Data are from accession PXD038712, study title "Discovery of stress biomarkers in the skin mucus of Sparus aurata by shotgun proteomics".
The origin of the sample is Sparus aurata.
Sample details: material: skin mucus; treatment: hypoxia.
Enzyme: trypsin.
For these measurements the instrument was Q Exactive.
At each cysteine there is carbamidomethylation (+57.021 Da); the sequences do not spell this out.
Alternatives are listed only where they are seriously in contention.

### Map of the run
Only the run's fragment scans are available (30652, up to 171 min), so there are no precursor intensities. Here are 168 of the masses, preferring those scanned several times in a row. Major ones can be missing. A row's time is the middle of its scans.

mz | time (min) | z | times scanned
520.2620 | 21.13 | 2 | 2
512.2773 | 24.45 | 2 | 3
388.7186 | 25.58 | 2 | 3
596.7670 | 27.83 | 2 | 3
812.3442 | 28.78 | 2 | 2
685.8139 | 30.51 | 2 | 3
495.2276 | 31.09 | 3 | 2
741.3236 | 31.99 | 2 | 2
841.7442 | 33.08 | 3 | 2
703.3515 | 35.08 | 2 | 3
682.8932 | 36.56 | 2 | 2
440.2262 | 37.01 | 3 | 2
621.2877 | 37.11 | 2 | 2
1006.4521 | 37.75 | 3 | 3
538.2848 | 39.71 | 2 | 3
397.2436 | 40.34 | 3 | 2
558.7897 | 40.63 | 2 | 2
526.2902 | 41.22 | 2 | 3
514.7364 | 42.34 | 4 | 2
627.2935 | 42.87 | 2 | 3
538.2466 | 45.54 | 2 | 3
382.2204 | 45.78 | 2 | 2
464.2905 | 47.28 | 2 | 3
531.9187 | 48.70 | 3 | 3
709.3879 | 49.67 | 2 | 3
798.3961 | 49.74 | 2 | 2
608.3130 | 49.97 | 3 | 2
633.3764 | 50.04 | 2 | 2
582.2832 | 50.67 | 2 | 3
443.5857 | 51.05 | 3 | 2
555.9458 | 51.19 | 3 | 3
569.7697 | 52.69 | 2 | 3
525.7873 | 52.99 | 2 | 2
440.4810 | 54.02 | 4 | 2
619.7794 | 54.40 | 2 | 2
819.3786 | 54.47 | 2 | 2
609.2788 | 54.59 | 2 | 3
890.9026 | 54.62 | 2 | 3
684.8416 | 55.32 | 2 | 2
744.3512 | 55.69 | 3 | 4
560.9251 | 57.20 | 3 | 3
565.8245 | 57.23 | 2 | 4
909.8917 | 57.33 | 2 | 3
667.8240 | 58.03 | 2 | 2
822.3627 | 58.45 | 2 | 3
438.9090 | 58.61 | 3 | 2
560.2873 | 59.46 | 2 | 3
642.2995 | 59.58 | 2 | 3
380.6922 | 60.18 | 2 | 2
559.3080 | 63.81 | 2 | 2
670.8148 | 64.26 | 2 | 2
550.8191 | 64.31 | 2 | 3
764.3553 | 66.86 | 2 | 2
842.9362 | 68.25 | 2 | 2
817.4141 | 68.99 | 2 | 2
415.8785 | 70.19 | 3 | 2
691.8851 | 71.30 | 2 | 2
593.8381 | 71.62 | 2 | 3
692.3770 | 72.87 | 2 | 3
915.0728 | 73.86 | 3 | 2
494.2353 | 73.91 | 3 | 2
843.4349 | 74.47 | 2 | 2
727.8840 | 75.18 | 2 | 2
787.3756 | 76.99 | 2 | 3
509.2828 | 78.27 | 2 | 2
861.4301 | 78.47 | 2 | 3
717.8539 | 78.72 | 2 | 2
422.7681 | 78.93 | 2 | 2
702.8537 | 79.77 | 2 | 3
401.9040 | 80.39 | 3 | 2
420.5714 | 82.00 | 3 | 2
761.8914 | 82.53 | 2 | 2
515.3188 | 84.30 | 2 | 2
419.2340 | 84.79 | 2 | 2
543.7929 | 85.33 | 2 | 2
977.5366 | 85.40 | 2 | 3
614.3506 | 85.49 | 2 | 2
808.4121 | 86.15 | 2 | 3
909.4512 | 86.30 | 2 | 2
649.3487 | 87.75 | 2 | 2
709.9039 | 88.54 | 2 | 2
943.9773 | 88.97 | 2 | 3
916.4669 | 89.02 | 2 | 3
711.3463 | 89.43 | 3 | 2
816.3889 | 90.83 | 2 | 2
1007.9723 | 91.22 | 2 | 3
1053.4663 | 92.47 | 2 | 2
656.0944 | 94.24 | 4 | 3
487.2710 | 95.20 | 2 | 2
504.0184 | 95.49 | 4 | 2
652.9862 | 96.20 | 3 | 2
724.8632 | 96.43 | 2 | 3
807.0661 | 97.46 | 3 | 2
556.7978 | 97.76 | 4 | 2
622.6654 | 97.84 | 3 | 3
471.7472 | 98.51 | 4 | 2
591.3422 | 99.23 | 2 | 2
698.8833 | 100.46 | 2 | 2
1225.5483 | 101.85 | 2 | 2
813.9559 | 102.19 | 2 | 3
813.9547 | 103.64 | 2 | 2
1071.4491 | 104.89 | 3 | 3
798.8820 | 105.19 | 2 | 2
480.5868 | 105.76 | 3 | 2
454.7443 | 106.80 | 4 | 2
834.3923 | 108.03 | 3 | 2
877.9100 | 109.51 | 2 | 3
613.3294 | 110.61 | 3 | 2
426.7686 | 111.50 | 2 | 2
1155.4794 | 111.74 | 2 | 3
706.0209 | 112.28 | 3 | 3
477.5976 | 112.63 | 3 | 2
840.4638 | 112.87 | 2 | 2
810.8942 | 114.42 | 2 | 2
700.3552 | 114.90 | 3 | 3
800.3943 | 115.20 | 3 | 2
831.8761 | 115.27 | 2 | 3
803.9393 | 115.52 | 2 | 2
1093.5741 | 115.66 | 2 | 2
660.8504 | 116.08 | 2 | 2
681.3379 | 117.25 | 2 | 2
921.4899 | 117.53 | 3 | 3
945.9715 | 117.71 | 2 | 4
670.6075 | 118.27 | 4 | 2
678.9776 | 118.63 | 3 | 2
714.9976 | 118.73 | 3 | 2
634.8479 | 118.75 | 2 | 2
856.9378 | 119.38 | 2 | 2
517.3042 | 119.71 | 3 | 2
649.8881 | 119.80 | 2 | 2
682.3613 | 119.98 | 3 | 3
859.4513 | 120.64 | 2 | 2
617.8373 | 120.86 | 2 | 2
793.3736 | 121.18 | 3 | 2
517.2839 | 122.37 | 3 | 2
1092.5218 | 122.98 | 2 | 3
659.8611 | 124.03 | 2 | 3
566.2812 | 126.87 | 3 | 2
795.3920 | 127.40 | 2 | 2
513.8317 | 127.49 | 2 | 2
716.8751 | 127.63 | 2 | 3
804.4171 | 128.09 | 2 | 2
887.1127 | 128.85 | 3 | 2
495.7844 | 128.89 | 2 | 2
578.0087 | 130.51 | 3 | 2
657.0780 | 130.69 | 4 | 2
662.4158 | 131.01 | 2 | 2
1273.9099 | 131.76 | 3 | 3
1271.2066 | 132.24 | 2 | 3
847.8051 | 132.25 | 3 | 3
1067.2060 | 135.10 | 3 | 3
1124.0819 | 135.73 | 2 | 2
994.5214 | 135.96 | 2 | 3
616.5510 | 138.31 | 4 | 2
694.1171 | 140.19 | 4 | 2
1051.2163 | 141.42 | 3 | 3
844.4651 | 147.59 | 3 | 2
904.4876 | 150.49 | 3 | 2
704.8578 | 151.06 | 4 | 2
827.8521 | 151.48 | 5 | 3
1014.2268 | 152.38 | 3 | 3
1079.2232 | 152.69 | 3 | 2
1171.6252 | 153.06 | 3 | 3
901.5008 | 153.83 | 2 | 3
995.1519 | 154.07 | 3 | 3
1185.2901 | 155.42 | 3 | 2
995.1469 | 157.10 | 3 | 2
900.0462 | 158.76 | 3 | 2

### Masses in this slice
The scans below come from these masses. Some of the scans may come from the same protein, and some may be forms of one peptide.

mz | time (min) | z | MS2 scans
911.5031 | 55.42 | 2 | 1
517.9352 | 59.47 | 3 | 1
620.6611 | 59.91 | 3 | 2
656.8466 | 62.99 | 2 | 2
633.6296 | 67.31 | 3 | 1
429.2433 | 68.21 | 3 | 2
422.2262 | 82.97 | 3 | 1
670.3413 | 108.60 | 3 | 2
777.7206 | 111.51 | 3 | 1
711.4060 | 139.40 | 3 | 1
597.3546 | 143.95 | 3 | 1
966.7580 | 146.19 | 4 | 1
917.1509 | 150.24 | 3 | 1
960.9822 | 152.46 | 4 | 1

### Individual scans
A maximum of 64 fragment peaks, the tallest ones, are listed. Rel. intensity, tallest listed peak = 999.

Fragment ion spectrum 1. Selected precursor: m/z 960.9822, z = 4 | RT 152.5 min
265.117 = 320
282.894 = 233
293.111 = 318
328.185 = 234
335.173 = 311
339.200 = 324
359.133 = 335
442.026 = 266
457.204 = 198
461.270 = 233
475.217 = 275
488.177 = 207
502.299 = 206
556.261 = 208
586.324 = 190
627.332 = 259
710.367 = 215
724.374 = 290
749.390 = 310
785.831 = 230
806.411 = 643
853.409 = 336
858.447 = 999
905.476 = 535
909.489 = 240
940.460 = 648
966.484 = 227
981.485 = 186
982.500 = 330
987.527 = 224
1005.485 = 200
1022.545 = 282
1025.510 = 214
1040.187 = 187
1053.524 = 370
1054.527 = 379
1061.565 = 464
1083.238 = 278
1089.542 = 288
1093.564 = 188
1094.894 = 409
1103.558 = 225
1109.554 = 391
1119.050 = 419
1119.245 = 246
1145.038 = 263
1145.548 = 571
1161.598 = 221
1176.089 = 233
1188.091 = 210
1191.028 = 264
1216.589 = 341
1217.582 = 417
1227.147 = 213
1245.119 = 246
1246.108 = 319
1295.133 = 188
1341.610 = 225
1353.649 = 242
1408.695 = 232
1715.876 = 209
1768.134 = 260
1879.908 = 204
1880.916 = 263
Best candidate: DGWEAPQIKPFQNLSLHPASSALHYSIELFEGMK
Confidence in the match: probable, 90%
Explained peaks:
335.17  y3
339.20  internal-PQI
359.13  b3
488.18  b4
724.37  y6
853.41  y7
940.46  y17++
966.48  y8
981.49  b17++
1025.51  b9
1053.52  y9
1054.53  y9 iso1
1094.89  y29+++
1161.60  y31+++
1188.09  b22++
1216.59  y10
1217.58  y10 iso1
1353.65  y11
1408.70  y25++
1879.91  y17
1880.92  y17 iso1

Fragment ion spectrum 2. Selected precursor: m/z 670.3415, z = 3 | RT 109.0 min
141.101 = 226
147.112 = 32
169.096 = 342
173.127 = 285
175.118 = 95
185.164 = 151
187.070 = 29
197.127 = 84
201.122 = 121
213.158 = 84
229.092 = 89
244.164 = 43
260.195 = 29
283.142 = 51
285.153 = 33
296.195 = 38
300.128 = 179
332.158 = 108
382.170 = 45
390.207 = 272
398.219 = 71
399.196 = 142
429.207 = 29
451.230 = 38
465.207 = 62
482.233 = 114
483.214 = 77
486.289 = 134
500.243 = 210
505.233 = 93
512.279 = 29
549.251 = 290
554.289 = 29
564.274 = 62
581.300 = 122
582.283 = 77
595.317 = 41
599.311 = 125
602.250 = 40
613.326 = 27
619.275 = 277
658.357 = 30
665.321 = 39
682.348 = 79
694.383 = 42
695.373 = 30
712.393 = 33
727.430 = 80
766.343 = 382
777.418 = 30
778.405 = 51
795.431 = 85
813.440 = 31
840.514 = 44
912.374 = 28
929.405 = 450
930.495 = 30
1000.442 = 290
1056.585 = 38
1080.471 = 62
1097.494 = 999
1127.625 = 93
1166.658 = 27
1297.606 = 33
Best candidate: TVNNAVITVPAYFNDSQR
Confidence in the match: confident, 99%
Explained peaks:
141.10  internal-PA-CO
169.10  internal-PA
173.13  a2
175.12  y1
185.16  internal-VI-CO
197.13  internal-VP
201.12  b2
213.16  internal-VI
229.09  internal-NN
285.15  internal-NAV
300.13  internal-NNA
332.16  internal-PAY
390.21  y3
399.20  internal-VNNA
429.21  b4
465.21  y7++
482.23  b5-H2O
483.21  b5-NH3
500.24  b5
505.23  y4
549.25  y9++
581.30  b6-H2O
582.28  b6-NH3
599.31  b6
602.25  y5-NH3
619.28  y5
694.38  b7-H2O
695.37  b7-NH3
712.39  b7
766.34  y6
795.43  b8-H2O
813.44  b8
912.37  y7-NH3
929.41  y7
1000.44  y8
1080.47  y9-NH3
1097.49  y9
1297.61  y11

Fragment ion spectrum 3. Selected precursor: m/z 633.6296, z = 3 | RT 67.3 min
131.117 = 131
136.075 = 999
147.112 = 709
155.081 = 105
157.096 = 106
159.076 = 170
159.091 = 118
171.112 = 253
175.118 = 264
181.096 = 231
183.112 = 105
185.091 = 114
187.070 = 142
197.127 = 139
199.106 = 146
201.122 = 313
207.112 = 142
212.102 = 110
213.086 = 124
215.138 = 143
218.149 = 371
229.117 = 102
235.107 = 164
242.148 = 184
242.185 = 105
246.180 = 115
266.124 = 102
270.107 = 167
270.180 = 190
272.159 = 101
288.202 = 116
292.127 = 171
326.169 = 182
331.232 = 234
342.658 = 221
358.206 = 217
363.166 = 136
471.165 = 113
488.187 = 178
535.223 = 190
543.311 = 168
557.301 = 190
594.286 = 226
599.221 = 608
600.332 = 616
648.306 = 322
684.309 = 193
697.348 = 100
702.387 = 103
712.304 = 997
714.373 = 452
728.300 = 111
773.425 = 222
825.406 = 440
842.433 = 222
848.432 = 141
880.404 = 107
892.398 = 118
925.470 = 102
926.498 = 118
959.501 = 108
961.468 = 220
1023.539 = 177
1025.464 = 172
Best candidate: GEM(ox)HQIPTM(ox)QNGPDLAK
Confidence in the match: confident, 99%
Explained peaks:
147.11  y1
155.08  internal-GP
159.08  a2
171.11  internal-PT-CO
181.10  internal-PT-H2O
185.09  internal-PD-CO
187.07  b2
199.11  internal-PT
201.12  y2-NH3
213.09  internal-PD
218.15  y2
229.12  internal-DL
242.15  internal-QI
266.12  internal-HQ
270.11  b3-CH4SO
272.16  y5++
326.17  internal-PDL
331.23  y3
471.17  b4
535.22  b5-CH4SO
543.31  y5
594.29  y11++
599.22  b5
600.33  y6
648.31  b6-CH4SO
684.31  a6
697.35  y7-NH3
712.30  b6
714.37  y7
825.41  y8-NH3
842.43  y8
892.40  b8-H2O
925.47  y9-CH4SO

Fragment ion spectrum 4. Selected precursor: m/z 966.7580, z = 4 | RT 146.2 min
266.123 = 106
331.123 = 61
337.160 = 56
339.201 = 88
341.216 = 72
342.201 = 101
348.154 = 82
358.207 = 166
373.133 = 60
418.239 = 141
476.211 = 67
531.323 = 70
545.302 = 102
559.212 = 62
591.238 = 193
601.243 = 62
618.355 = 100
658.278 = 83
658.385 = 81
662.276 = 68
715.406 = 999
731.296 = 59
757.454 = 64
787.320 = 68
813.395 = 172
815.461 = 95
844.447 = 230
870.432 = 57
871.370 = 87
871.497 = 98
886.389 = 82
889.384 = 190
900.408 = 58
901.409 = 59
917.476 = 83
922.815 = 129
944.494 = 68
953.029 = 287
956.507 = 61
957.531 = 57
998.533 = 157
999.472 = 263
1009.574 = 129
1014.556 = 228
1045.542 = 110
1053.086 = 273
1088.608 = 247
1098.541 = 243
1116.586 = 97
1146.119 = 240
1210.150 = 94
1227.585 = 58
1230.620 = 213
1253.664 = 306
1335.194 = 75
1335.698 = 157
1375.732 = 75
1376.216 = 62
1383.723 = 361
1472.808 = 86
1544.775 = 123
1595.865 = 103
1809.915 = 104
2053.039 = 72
Best candidate: LVEVDQEWVPYSQDASLYLRPTFIGIEPSLGVSR
Confidence in the match: confident, 99%
Explained peaks:
331.12  internal-SQD
342.20  b3
348.15  internal-PYS
358.21  y7++
373.13  internal-DQE
418.24  y4
476.21  internal-PYSQ
531.32  y5
559.21  internal-DQEW
591.24  internal-PYSQD
618.36  y6
662.28  internal-PYSQDA
715.41  y7
813.40  b7
844.45  y8
871.50  y16++
922.82  y25+++
953.03  y17++
957.53  y9
999.47  b8
1009.57  y18++
1014.56  y10
1053.09  y19++
1088.61  y20++
1098.54  b9
1146.12  y21++
1210.15  y22++
1253.66  y23++
1335.19  y24++
1335.70  y24++ iso1
1383.72  y25++
1472.81  y14

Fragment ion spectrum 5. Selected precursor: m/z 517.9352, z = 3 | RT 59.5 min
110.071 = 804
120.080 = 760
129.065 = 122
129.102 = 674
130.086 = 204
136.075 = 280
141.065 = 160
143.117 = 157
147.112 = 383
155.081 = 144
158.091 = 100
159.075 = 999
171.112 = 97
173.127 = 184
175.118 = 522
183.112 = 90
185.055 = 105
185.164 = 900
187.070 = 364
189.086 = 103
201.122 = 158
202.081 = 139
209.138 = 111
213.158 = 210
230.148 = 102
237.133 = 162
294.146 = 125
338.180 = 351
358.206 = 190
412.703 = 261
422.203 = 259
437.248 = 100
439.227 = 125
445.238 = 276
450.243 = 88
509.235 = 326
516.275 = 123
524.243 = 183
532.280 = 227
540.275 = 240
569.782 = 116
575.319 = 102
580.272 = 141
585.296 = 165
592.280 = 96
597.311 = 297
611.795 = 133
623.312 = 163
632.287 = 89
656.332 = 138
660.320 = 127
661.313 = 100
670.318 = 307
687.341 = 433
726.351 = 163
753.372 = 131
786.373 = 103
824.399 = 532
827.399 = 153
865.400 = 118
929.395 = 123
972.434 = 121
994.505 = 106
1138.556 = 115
Best candidate: IVSNGSGIHFTYTR
Confidence in the match: confident, 99%
Explained peaks:
110.07  imm H
120.08  imm F
136.08  imm Y
143.12  internal-GI-CO
158.09  y1-NH3
171.11  internal-GI
175.12  y1
185.16  a2
202.08  internal-SN
213.16  b2
412.70  y6++
422.20  y3-NH3
439.23  y3
540.28  y4
569.78  y10++
661.31  y12-H2O++
670.32  y12++
687.34  y5
824.40  y6
994.51  y8
1138.56  y10

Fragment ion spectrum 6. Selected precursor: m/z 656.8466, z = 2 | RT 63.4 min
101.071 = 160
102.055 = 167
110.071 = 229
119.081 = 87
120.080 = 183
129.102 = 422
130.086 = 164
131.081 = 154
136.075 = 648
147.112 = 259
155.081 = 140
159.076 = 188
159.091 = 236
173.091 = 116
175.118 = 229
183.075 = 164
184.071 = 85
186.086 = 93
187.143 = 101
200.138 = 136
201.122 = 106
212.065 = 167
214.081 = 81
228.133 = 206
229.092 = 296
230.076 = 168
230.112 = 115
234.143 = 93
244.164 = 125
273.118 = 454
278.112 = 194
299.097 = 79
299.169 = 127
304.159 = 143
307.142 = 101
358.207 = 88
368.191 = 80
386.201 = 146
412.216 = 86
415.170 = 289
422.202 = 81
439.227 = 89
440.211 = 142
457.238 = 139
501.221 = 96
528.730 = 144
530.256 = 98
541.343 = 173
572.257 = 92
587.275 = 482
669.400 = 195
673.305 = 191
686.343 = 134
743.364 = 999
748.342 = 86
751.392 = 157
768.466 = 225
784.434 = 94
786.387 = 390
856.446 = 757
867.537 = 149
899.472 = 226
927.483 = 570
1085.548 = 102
Best candidate: SANLALGVGPEER
Confidence in the match: confident, 99%
Explained peaks:
102.06  imm E
131.08  a2
159.08  b2
175.12  y1
273.12  b3
299.17  internal-ANL
304.16  y2
358.21  a4
368.19  b4-H2O
386.20  b4
439.23  b5-H2O
440.21  b5-NH3
457.24  b5
530.26  y4
587.28  y5
686.34  y6
743.36  y7
856.45  y8
927.48  y9

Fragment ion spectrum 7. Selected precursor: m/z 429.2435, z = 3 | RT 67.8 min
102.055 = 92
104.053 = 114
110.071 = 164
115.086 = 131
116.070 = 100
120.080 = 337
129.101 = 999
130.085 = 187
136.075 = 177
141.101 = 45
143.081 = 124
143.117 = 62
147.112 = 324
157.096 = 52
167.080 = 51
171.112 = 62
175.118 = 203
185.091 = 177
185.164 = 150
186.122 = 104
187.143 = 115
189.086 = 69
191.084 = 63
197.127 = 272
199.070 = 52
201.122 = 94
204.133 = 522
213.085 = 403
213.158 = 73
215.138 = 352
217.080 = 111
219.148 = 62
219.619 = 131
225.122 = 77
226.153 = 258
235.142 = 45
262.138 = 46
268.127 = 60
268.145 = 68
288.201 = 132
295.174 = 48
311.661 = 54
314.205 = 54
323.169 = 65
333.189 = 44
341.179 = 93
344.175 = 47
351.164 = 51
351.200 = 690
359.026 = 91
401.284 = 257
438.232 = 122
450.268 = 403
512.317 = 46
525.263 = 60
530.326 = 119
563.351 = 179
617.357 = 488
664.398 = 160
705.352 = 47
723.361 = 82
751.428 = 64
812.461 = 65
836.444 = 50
Best candidate: PKPDPSTLVFGK
Confidence in the match: confident, 99%
Explained peaks:
120.08  imm F
129.10  y1-H2O
130.09  y1-NH3
147.11  y1
186.12  y2-H2O
204.13  y2
219.62  b4++
226.15  b2
268.15  b5++
311.66  b6++
314.21  internal-TLV
333.19  y3-H2O
341.18  internal-KPD
351.20  y3
438.23  b4
450.27  y4
563.35  y5
664.40  y6
705.35  b7-H2O
723.36  b7
751.43  y7
836.44  b8

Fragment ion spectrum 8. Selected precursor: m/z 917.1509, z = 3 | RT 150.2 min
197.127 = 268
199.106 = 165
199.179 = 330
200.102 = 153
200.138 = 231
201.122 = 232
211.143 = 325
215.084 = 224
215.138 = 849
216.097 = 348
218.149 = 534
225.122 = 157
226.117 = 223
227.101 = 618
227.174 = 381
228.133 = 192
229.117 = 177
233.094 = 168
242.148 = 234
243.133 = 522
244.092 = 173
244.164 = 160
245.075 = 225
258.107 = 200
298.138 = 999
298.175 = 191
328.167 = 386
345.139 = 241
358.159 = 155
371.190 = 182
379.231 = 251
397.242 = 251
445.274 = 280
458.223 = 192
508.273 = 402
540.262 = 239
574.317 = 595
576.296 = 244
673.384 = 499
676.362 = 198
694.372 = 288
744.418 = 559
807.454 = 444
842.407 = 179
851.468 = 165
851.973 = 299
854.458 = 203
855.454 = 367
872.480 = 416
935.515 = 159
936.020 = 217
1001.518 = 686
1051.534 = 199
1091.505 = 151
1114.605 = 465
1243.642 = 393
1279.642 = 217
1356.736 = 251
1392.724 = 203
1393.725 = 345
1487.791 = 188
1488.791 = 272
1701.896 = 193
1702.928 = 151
Best candidate: ELPEAPISVISQELELEQAVENIAK
Confidence in the match: confident, 99%
Explained peaks:
199.11  internal-PE-CO
200.10  internal-QA
200.14  y2-H2O
201.12  y2-NH3
211.14  internal-LP
215.14  a2
216.10  internal-SQ
218.15  y2
225.12  b2-H2O
227.10  internal-PE
228.13  internal-NI
229.12  internal-VE
243.13  b2
244.09  internal-EN
258.11  internal-QE
298.14  internal-PEA
298.18  internal-PIS
345.14  internal-SQE
371.19  internal-QEL
397.24  internal-PISV
445.27  y4
458.22  internal-ISQE
508.27  internal-PEAPI
540.26  b5
574.32  y5
673.38  y6
744.42  y7
855.45  y8-NH3
872.48  y8
1001.52  y9
1114.61  y10
1243.64  y11
1356.74  y12
1393.73  b13
1488.79  b14-H2O

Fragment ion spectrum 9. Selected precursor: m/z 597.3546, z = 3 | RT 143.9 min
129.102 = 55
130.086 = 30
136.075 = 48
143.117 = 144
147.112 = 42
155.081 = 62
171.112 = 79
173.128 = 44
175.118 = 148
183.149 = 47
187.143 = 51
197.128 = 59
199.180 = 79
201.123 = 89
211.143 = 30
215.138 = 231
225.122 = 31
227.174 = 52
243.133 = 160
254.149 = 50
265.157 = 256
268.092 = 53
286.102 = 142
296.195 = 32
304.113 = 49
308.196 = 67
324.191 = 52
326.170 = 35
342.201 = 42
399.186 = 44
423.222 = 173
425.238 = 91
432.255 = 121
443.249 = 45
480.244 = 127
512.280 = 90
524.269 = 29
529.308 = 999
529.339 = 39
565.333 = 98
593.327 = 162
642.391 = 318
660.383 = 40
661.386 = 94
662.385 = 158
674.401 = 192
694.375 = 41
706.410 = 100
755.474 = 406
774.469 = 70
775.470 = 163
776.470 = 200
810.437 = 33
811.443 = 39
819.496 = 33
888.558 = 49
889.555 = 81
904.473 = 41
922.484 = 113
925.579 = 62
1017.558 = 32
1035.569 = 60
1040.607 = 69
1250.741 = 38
Best candidate: ELVTPPLDGIILPGVTR
Confidence in the match: confident, 99%
Explained peaks:
143.12  internal-GI-CO
155.08  internal-PG
171.11  internal-GI
173.13  internal-VT-CO
175.12  y1
183.15  internal-PL-CO
199.18  internal-II-CO
201.12  internal-VT
211.14  internal-PL
215.14  a2
225.12  b2-H2O
227.17  internal-II
243.13  b2
254.15  internal-PGV
265.16  y5++
308.20  internal-PPL
324.19  b3-H2O
326.17  internal-PLD
342.20  b3
423.22  internal-PPLD
425.24  b4-H2O
432.26  y4
443.25  b4
480.24  internal-PPLDG
512.28  y5-NH3
529.31  y5
593.33  internal-PPLDGI
642.39  y6
674.40  y13++
755.47  y7
904.47  b9-H2O
922.48  b9
925.58  y9
1017.56  b10-H2O
1035.57  b10
1040.61  y10
1250.74  y12

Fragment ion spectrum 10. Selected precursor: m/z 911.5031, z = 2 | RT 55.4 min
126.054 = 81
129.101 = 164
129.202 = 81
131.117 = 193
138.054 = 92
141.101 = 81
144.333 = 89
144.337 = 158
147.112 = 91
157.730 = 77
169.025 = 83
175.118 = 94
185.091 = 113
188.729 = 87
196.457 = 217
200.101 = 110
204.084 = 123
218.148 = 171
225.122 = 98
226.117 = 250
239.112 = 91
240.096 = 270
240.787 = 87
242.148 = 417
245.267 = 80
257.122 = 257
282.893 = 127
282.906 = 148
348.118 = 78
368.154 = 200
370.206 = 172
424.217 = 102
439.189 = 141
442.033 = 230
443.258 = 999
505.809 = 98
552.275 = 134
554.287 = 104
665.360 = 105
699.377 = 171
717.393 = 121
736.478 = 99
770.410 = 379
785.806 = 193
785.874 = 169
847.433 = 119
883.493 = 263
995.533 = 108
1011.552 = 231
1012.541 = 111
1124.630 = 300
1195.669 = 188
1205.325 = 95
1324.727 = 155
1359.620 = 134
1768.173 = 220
Best candidate: LQQQQALQLAQQPQAK isolated at M+1
Confidence in the match: probable, 90%
Explained peaks:
129.10  y1-H2O
147.11  y1
218.15  y2
225.12  b2-NH3
242.15  b2
370.21  b3
443.26  y4
554.29  y5-NH3
699.38  y6
770.41  y7
883.49  y8
1011.55  y9
1124.63  y10
1195.67  y11

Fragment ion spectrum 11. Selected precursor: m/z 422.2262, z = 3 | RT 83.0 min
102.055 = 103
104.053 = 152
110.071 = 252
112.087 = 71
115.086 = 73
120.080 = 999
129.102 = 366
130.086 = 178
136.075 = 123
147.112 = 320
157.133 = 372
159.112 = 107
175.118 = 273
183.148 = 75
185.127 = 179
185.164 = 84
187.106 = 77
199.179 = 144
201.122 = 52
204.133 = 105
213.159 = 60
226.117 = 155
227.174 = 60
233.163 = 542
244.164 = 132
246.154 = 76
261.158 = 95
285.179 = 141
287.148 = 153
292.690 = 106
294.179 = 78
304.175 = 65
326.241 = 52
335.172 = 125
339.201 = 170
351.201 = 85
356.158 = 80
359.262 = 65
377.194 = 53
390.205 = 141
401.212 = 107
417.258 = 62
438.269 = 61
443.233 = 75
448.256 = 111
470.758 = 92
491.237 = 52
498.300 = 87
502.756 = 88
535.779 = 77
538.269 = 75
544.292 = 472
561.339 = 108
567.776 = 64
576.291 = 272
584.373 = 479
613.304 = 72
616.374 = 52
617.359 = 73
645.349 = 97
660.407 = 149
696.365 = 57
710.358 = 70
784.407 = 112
Best candidate: LFRPM(ox)LNMAR
Confidence in the match: probable, 90%
Could also be: LFRPMLNM(ox)AR (unlikely, 5%)
Too few site-determining ions to place the modification firmly.
Explained peaks under the best match:
104.05  imm M
112.09  imm R-NH3
120.08  imm F
175.12  y1
233.16  a2
246.15  y2
261.16  b2
377.19  y3
417.26  b3
470.76  y8-CH4SO++
491.24  y4
502.76  y8++
544.29  y9-CH4SO++
567.78  y9-NH3++
576.29  y9++
784.41  y7-CH4SO
Further peaks fit a co-eluting peptide: ALVLIMGK (2+, m/z 422.77): y1 147.11, b2 185.13, y2 204.13, y3 335.17, y4 448.26, y5 561.34, y6 660.41

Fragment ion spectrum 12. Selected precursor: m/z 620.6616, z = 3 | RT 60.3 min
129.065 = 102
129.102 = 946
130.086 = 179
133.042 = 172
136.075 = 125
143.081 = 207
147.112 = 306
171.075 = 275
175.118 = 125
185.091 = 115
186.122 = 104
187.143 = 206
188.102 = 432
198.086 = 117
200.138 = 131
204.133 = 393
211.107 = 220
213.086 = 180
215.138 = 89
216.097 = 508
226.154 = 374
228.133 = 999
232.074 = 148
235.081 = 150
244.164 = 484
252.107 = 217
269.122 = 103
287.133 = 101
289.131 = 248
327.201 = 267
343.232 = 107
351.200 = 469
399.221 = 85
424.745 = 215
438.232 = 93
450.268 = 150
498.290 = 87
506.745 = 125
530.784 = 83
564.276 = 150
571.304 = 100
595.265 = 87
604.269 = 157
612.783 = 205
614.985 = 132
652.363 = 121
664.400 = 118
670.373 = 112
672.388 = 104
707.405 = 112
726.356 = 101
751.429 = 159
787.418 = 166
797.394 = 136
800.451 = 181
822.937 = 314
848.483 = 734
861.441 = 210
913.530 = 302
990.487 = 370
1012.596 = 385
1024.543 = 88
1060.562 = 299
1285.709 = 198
Compared with scan 7, the neutral mass is about 574.25 Da heavier. Recurring here: scan 7's y1, y2, y3, y4, y6 and y7. Shifted by that mass, divided by the ion's charge: that scan's b4++ to 506.75 (b9++ here).
Best candidate: NTACKPKPDPSTLVFGK
Confidence in the match: confident, 99%
Explained peaks:
129.10  y1-H2O
130.09  y1-NH3
133.04  imm C(cam)
147.11  y1
186.12  y2-H2O
188.10  a2
198.09  b2-H2O
204.13  y2
216.10  b2
269.12  b3-H2O
287.13  b3
351.20  y3
399.22  internal-PSTL
424.75  y8++
438.23  internal-PKPD
450.27  y4
498.29  internal-PSTLV
506.75  b9++
530.78  y10++
614.99  precursor-NH3+++
664.40  y6
707.41  y13++
751.43  y7
787.42  y14++
822.94  y15++
848.48  y8
1060.56  y10
1285.71  y12

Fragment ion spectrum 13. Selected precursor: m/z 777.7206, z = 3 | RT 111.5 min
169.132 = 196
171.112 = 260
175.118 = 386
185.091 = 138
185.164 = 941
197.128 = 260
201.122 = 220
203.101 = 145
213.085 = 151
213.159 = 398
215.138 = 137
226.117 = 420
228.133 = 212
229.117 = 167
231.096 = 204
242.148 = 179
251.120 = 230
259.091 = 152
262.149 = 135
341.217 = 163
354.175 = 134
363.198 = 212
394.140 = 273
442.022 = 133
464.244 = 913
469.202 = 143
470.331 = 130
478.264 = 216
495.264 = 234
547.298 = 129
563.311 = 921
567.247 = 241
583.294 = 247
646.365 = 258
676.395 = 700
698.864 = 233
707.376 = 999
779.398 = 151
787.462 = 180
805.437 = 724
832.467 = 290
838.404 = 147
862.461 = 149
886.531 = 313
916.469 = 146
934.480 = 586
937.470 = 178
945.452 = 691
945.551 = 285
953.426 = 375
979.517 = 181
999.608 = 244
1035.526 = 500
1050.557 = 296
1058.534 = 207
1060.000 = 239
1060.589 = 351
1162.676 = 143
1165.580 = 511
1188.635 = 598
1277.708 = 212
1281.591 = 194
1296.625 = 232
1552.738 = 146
Best candidate: LVGESGHVTGIDMTEELVTTSR
Confidence in the match: confident, 99%
Explained peaks:
171.11  internal-GI
175.12  y1
185.09  internal-TT-H2O
185.16  a2
201.12  internal-VT
203.10  internal-TT
213.09  internal-TE-H2O
213.16  b2
229.12  internal-ID
231.10  internal-TE
259.09  internal-EE
262.15  y2
363.20  y3
464.24  y4
563.31  y5
583.29  b12++
676.40  y6
779.40  b8
805.44  y7
916.47  y8-H2O
934.48  y8
937.47  b10
1035.53  y9
1050.56  b11
1060.00  y20++
1165.58  b12
1281.59  y11
1296.63  b13
1552.74  y14

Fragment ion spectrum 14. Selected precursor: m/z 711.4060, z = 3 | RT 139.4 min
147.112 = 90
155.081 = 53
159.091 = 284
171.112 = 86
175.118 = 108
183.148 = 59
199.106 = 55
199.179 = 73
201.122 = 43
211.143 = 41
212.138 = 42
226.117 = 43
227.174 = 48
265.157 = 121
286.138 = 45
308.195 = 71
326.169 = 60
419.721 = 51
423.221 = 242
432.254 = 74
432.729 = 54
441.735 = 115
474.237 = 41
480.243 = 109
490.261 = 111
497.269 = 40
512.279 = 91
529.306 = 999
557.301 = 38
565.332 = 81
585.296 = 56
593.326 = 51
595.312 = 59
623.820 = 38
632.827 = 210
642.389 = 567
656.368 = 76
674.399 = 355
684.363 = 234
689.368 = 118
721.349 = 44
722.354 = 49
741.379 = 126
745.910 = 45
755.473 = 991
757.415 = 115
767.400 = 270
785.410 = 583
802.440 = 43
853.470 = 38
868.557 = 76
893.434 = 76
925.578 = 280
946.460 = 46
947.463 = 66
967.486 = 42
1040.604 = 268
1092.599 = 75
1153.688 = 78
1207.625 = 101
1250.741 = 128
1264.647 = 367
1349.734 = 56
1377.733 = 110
Relative to scan 9, this peptide measures about 342.15 Da heavier. The peaks in common include scan 9's y5, y5++, y6, y7, y9, y10, y12 and y13++. Shifted by that mass: scan 9's b2 to 585.30 (b5 here), b3 to 684.36 (b6 here), b4 to 785.41 (b7 here), b9 to 1264.65 (b12 here), b10 to 1377.73 (b13 here).
Best candidate: GERELVTPPLDGIILPGVTR
Confidence in the match: confident, 99%
Explained peaks:
155.08  internal-PG
171.11  internal-GI
175.12  y1
183.15  internal-PL-CO
199.11  internal-TP
199.18  internal-II-CO
201.12  internal-VT
211.14  internal-PL
227.17  internal-II
265.16  y5++
286.14  internal-LDG
308.20  internal-PPL
326.17  internal-PLD
423.22  internal-PPLD
432.25  y4
432.73  b8-H2O++
441.74  b8++
480.24  internal-PPLDG
490.26  b9++
512.28  y5-NH3
529.31  y5
557.30  a5
585.30  b5
593.33  internal-PPLDGI
595.31  b11-H2O++
623.82  b12-H2O++
632.83  b12++
642.39  y6
656.37  a6
674.40  y13++
684.36  b6
689.37  b13++
745.91  b14++
755.47  y7
757.42  a7
767.40  b7-H2O
785.41  b7
868.56  y8
925.58  y9
1040.60  y10
1092.60  b10
1153.69  y11
1207.63  b11
1250.74  y12
1264.65  b12
1349.73  a13
1377.73  b13

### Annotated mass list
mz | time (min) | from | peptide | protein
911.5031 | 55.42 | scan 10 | LQQQQALQLAQQPQAK isolated at M+1 | GIGYF2
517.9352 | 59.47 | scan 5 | IVSNGSGIHFTYTR | hnrnph1
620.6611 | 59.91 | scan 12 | NTACKPKPDPSTLVFGK | BCAT2
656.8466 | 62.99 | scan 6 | SANLALGVGPEER | GKAP1
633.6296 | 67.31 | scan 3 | GEM(ox)HQIPTM(ox)QNGPDLAK | BCAT2
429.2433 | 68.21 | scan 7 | PKPDPSTLVFGK | BCAT2
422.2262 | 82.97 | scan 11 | LFRPM(ox)LNMAR (site uncertain) | BCAT2
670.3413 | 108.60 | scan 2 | TVNNAVITVPAYFNDSQR | HSPA8
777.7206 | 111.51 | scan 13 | LVGESGHVTGIDMTEELVTTSR | Arsenite methyltransferase (A0A671XKW9)
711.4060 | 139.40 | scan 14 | GERELVTPPLDGIILPGVTR | BCAT2
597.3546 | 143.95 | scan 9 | ELVTPPLDGIILPGVTR | BCAT2
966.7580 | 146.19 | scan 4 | LVEVDQEWVPYSQDASLYLRPTFIGIEPSLGVSR | BCAT2
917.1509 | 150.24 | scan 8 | ELPEAPISVISQELELEQAVENIAK | SPEN
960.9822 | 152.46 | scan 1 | DGWEAPQIKPFQNLSLHPASSALHYSIELFEGMK | BCAT2

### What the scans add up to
- Scans 1, 3, 4, 7, 9, 11, 12 and 14: 8 peptides of Branched-chain-amino-acid aminotransferase (BCAT2, A0A671XCP9). These scans cover residues 39-55, 70-103, 114-123, 148-181, 276-295 and 351-367 of its 390 residues.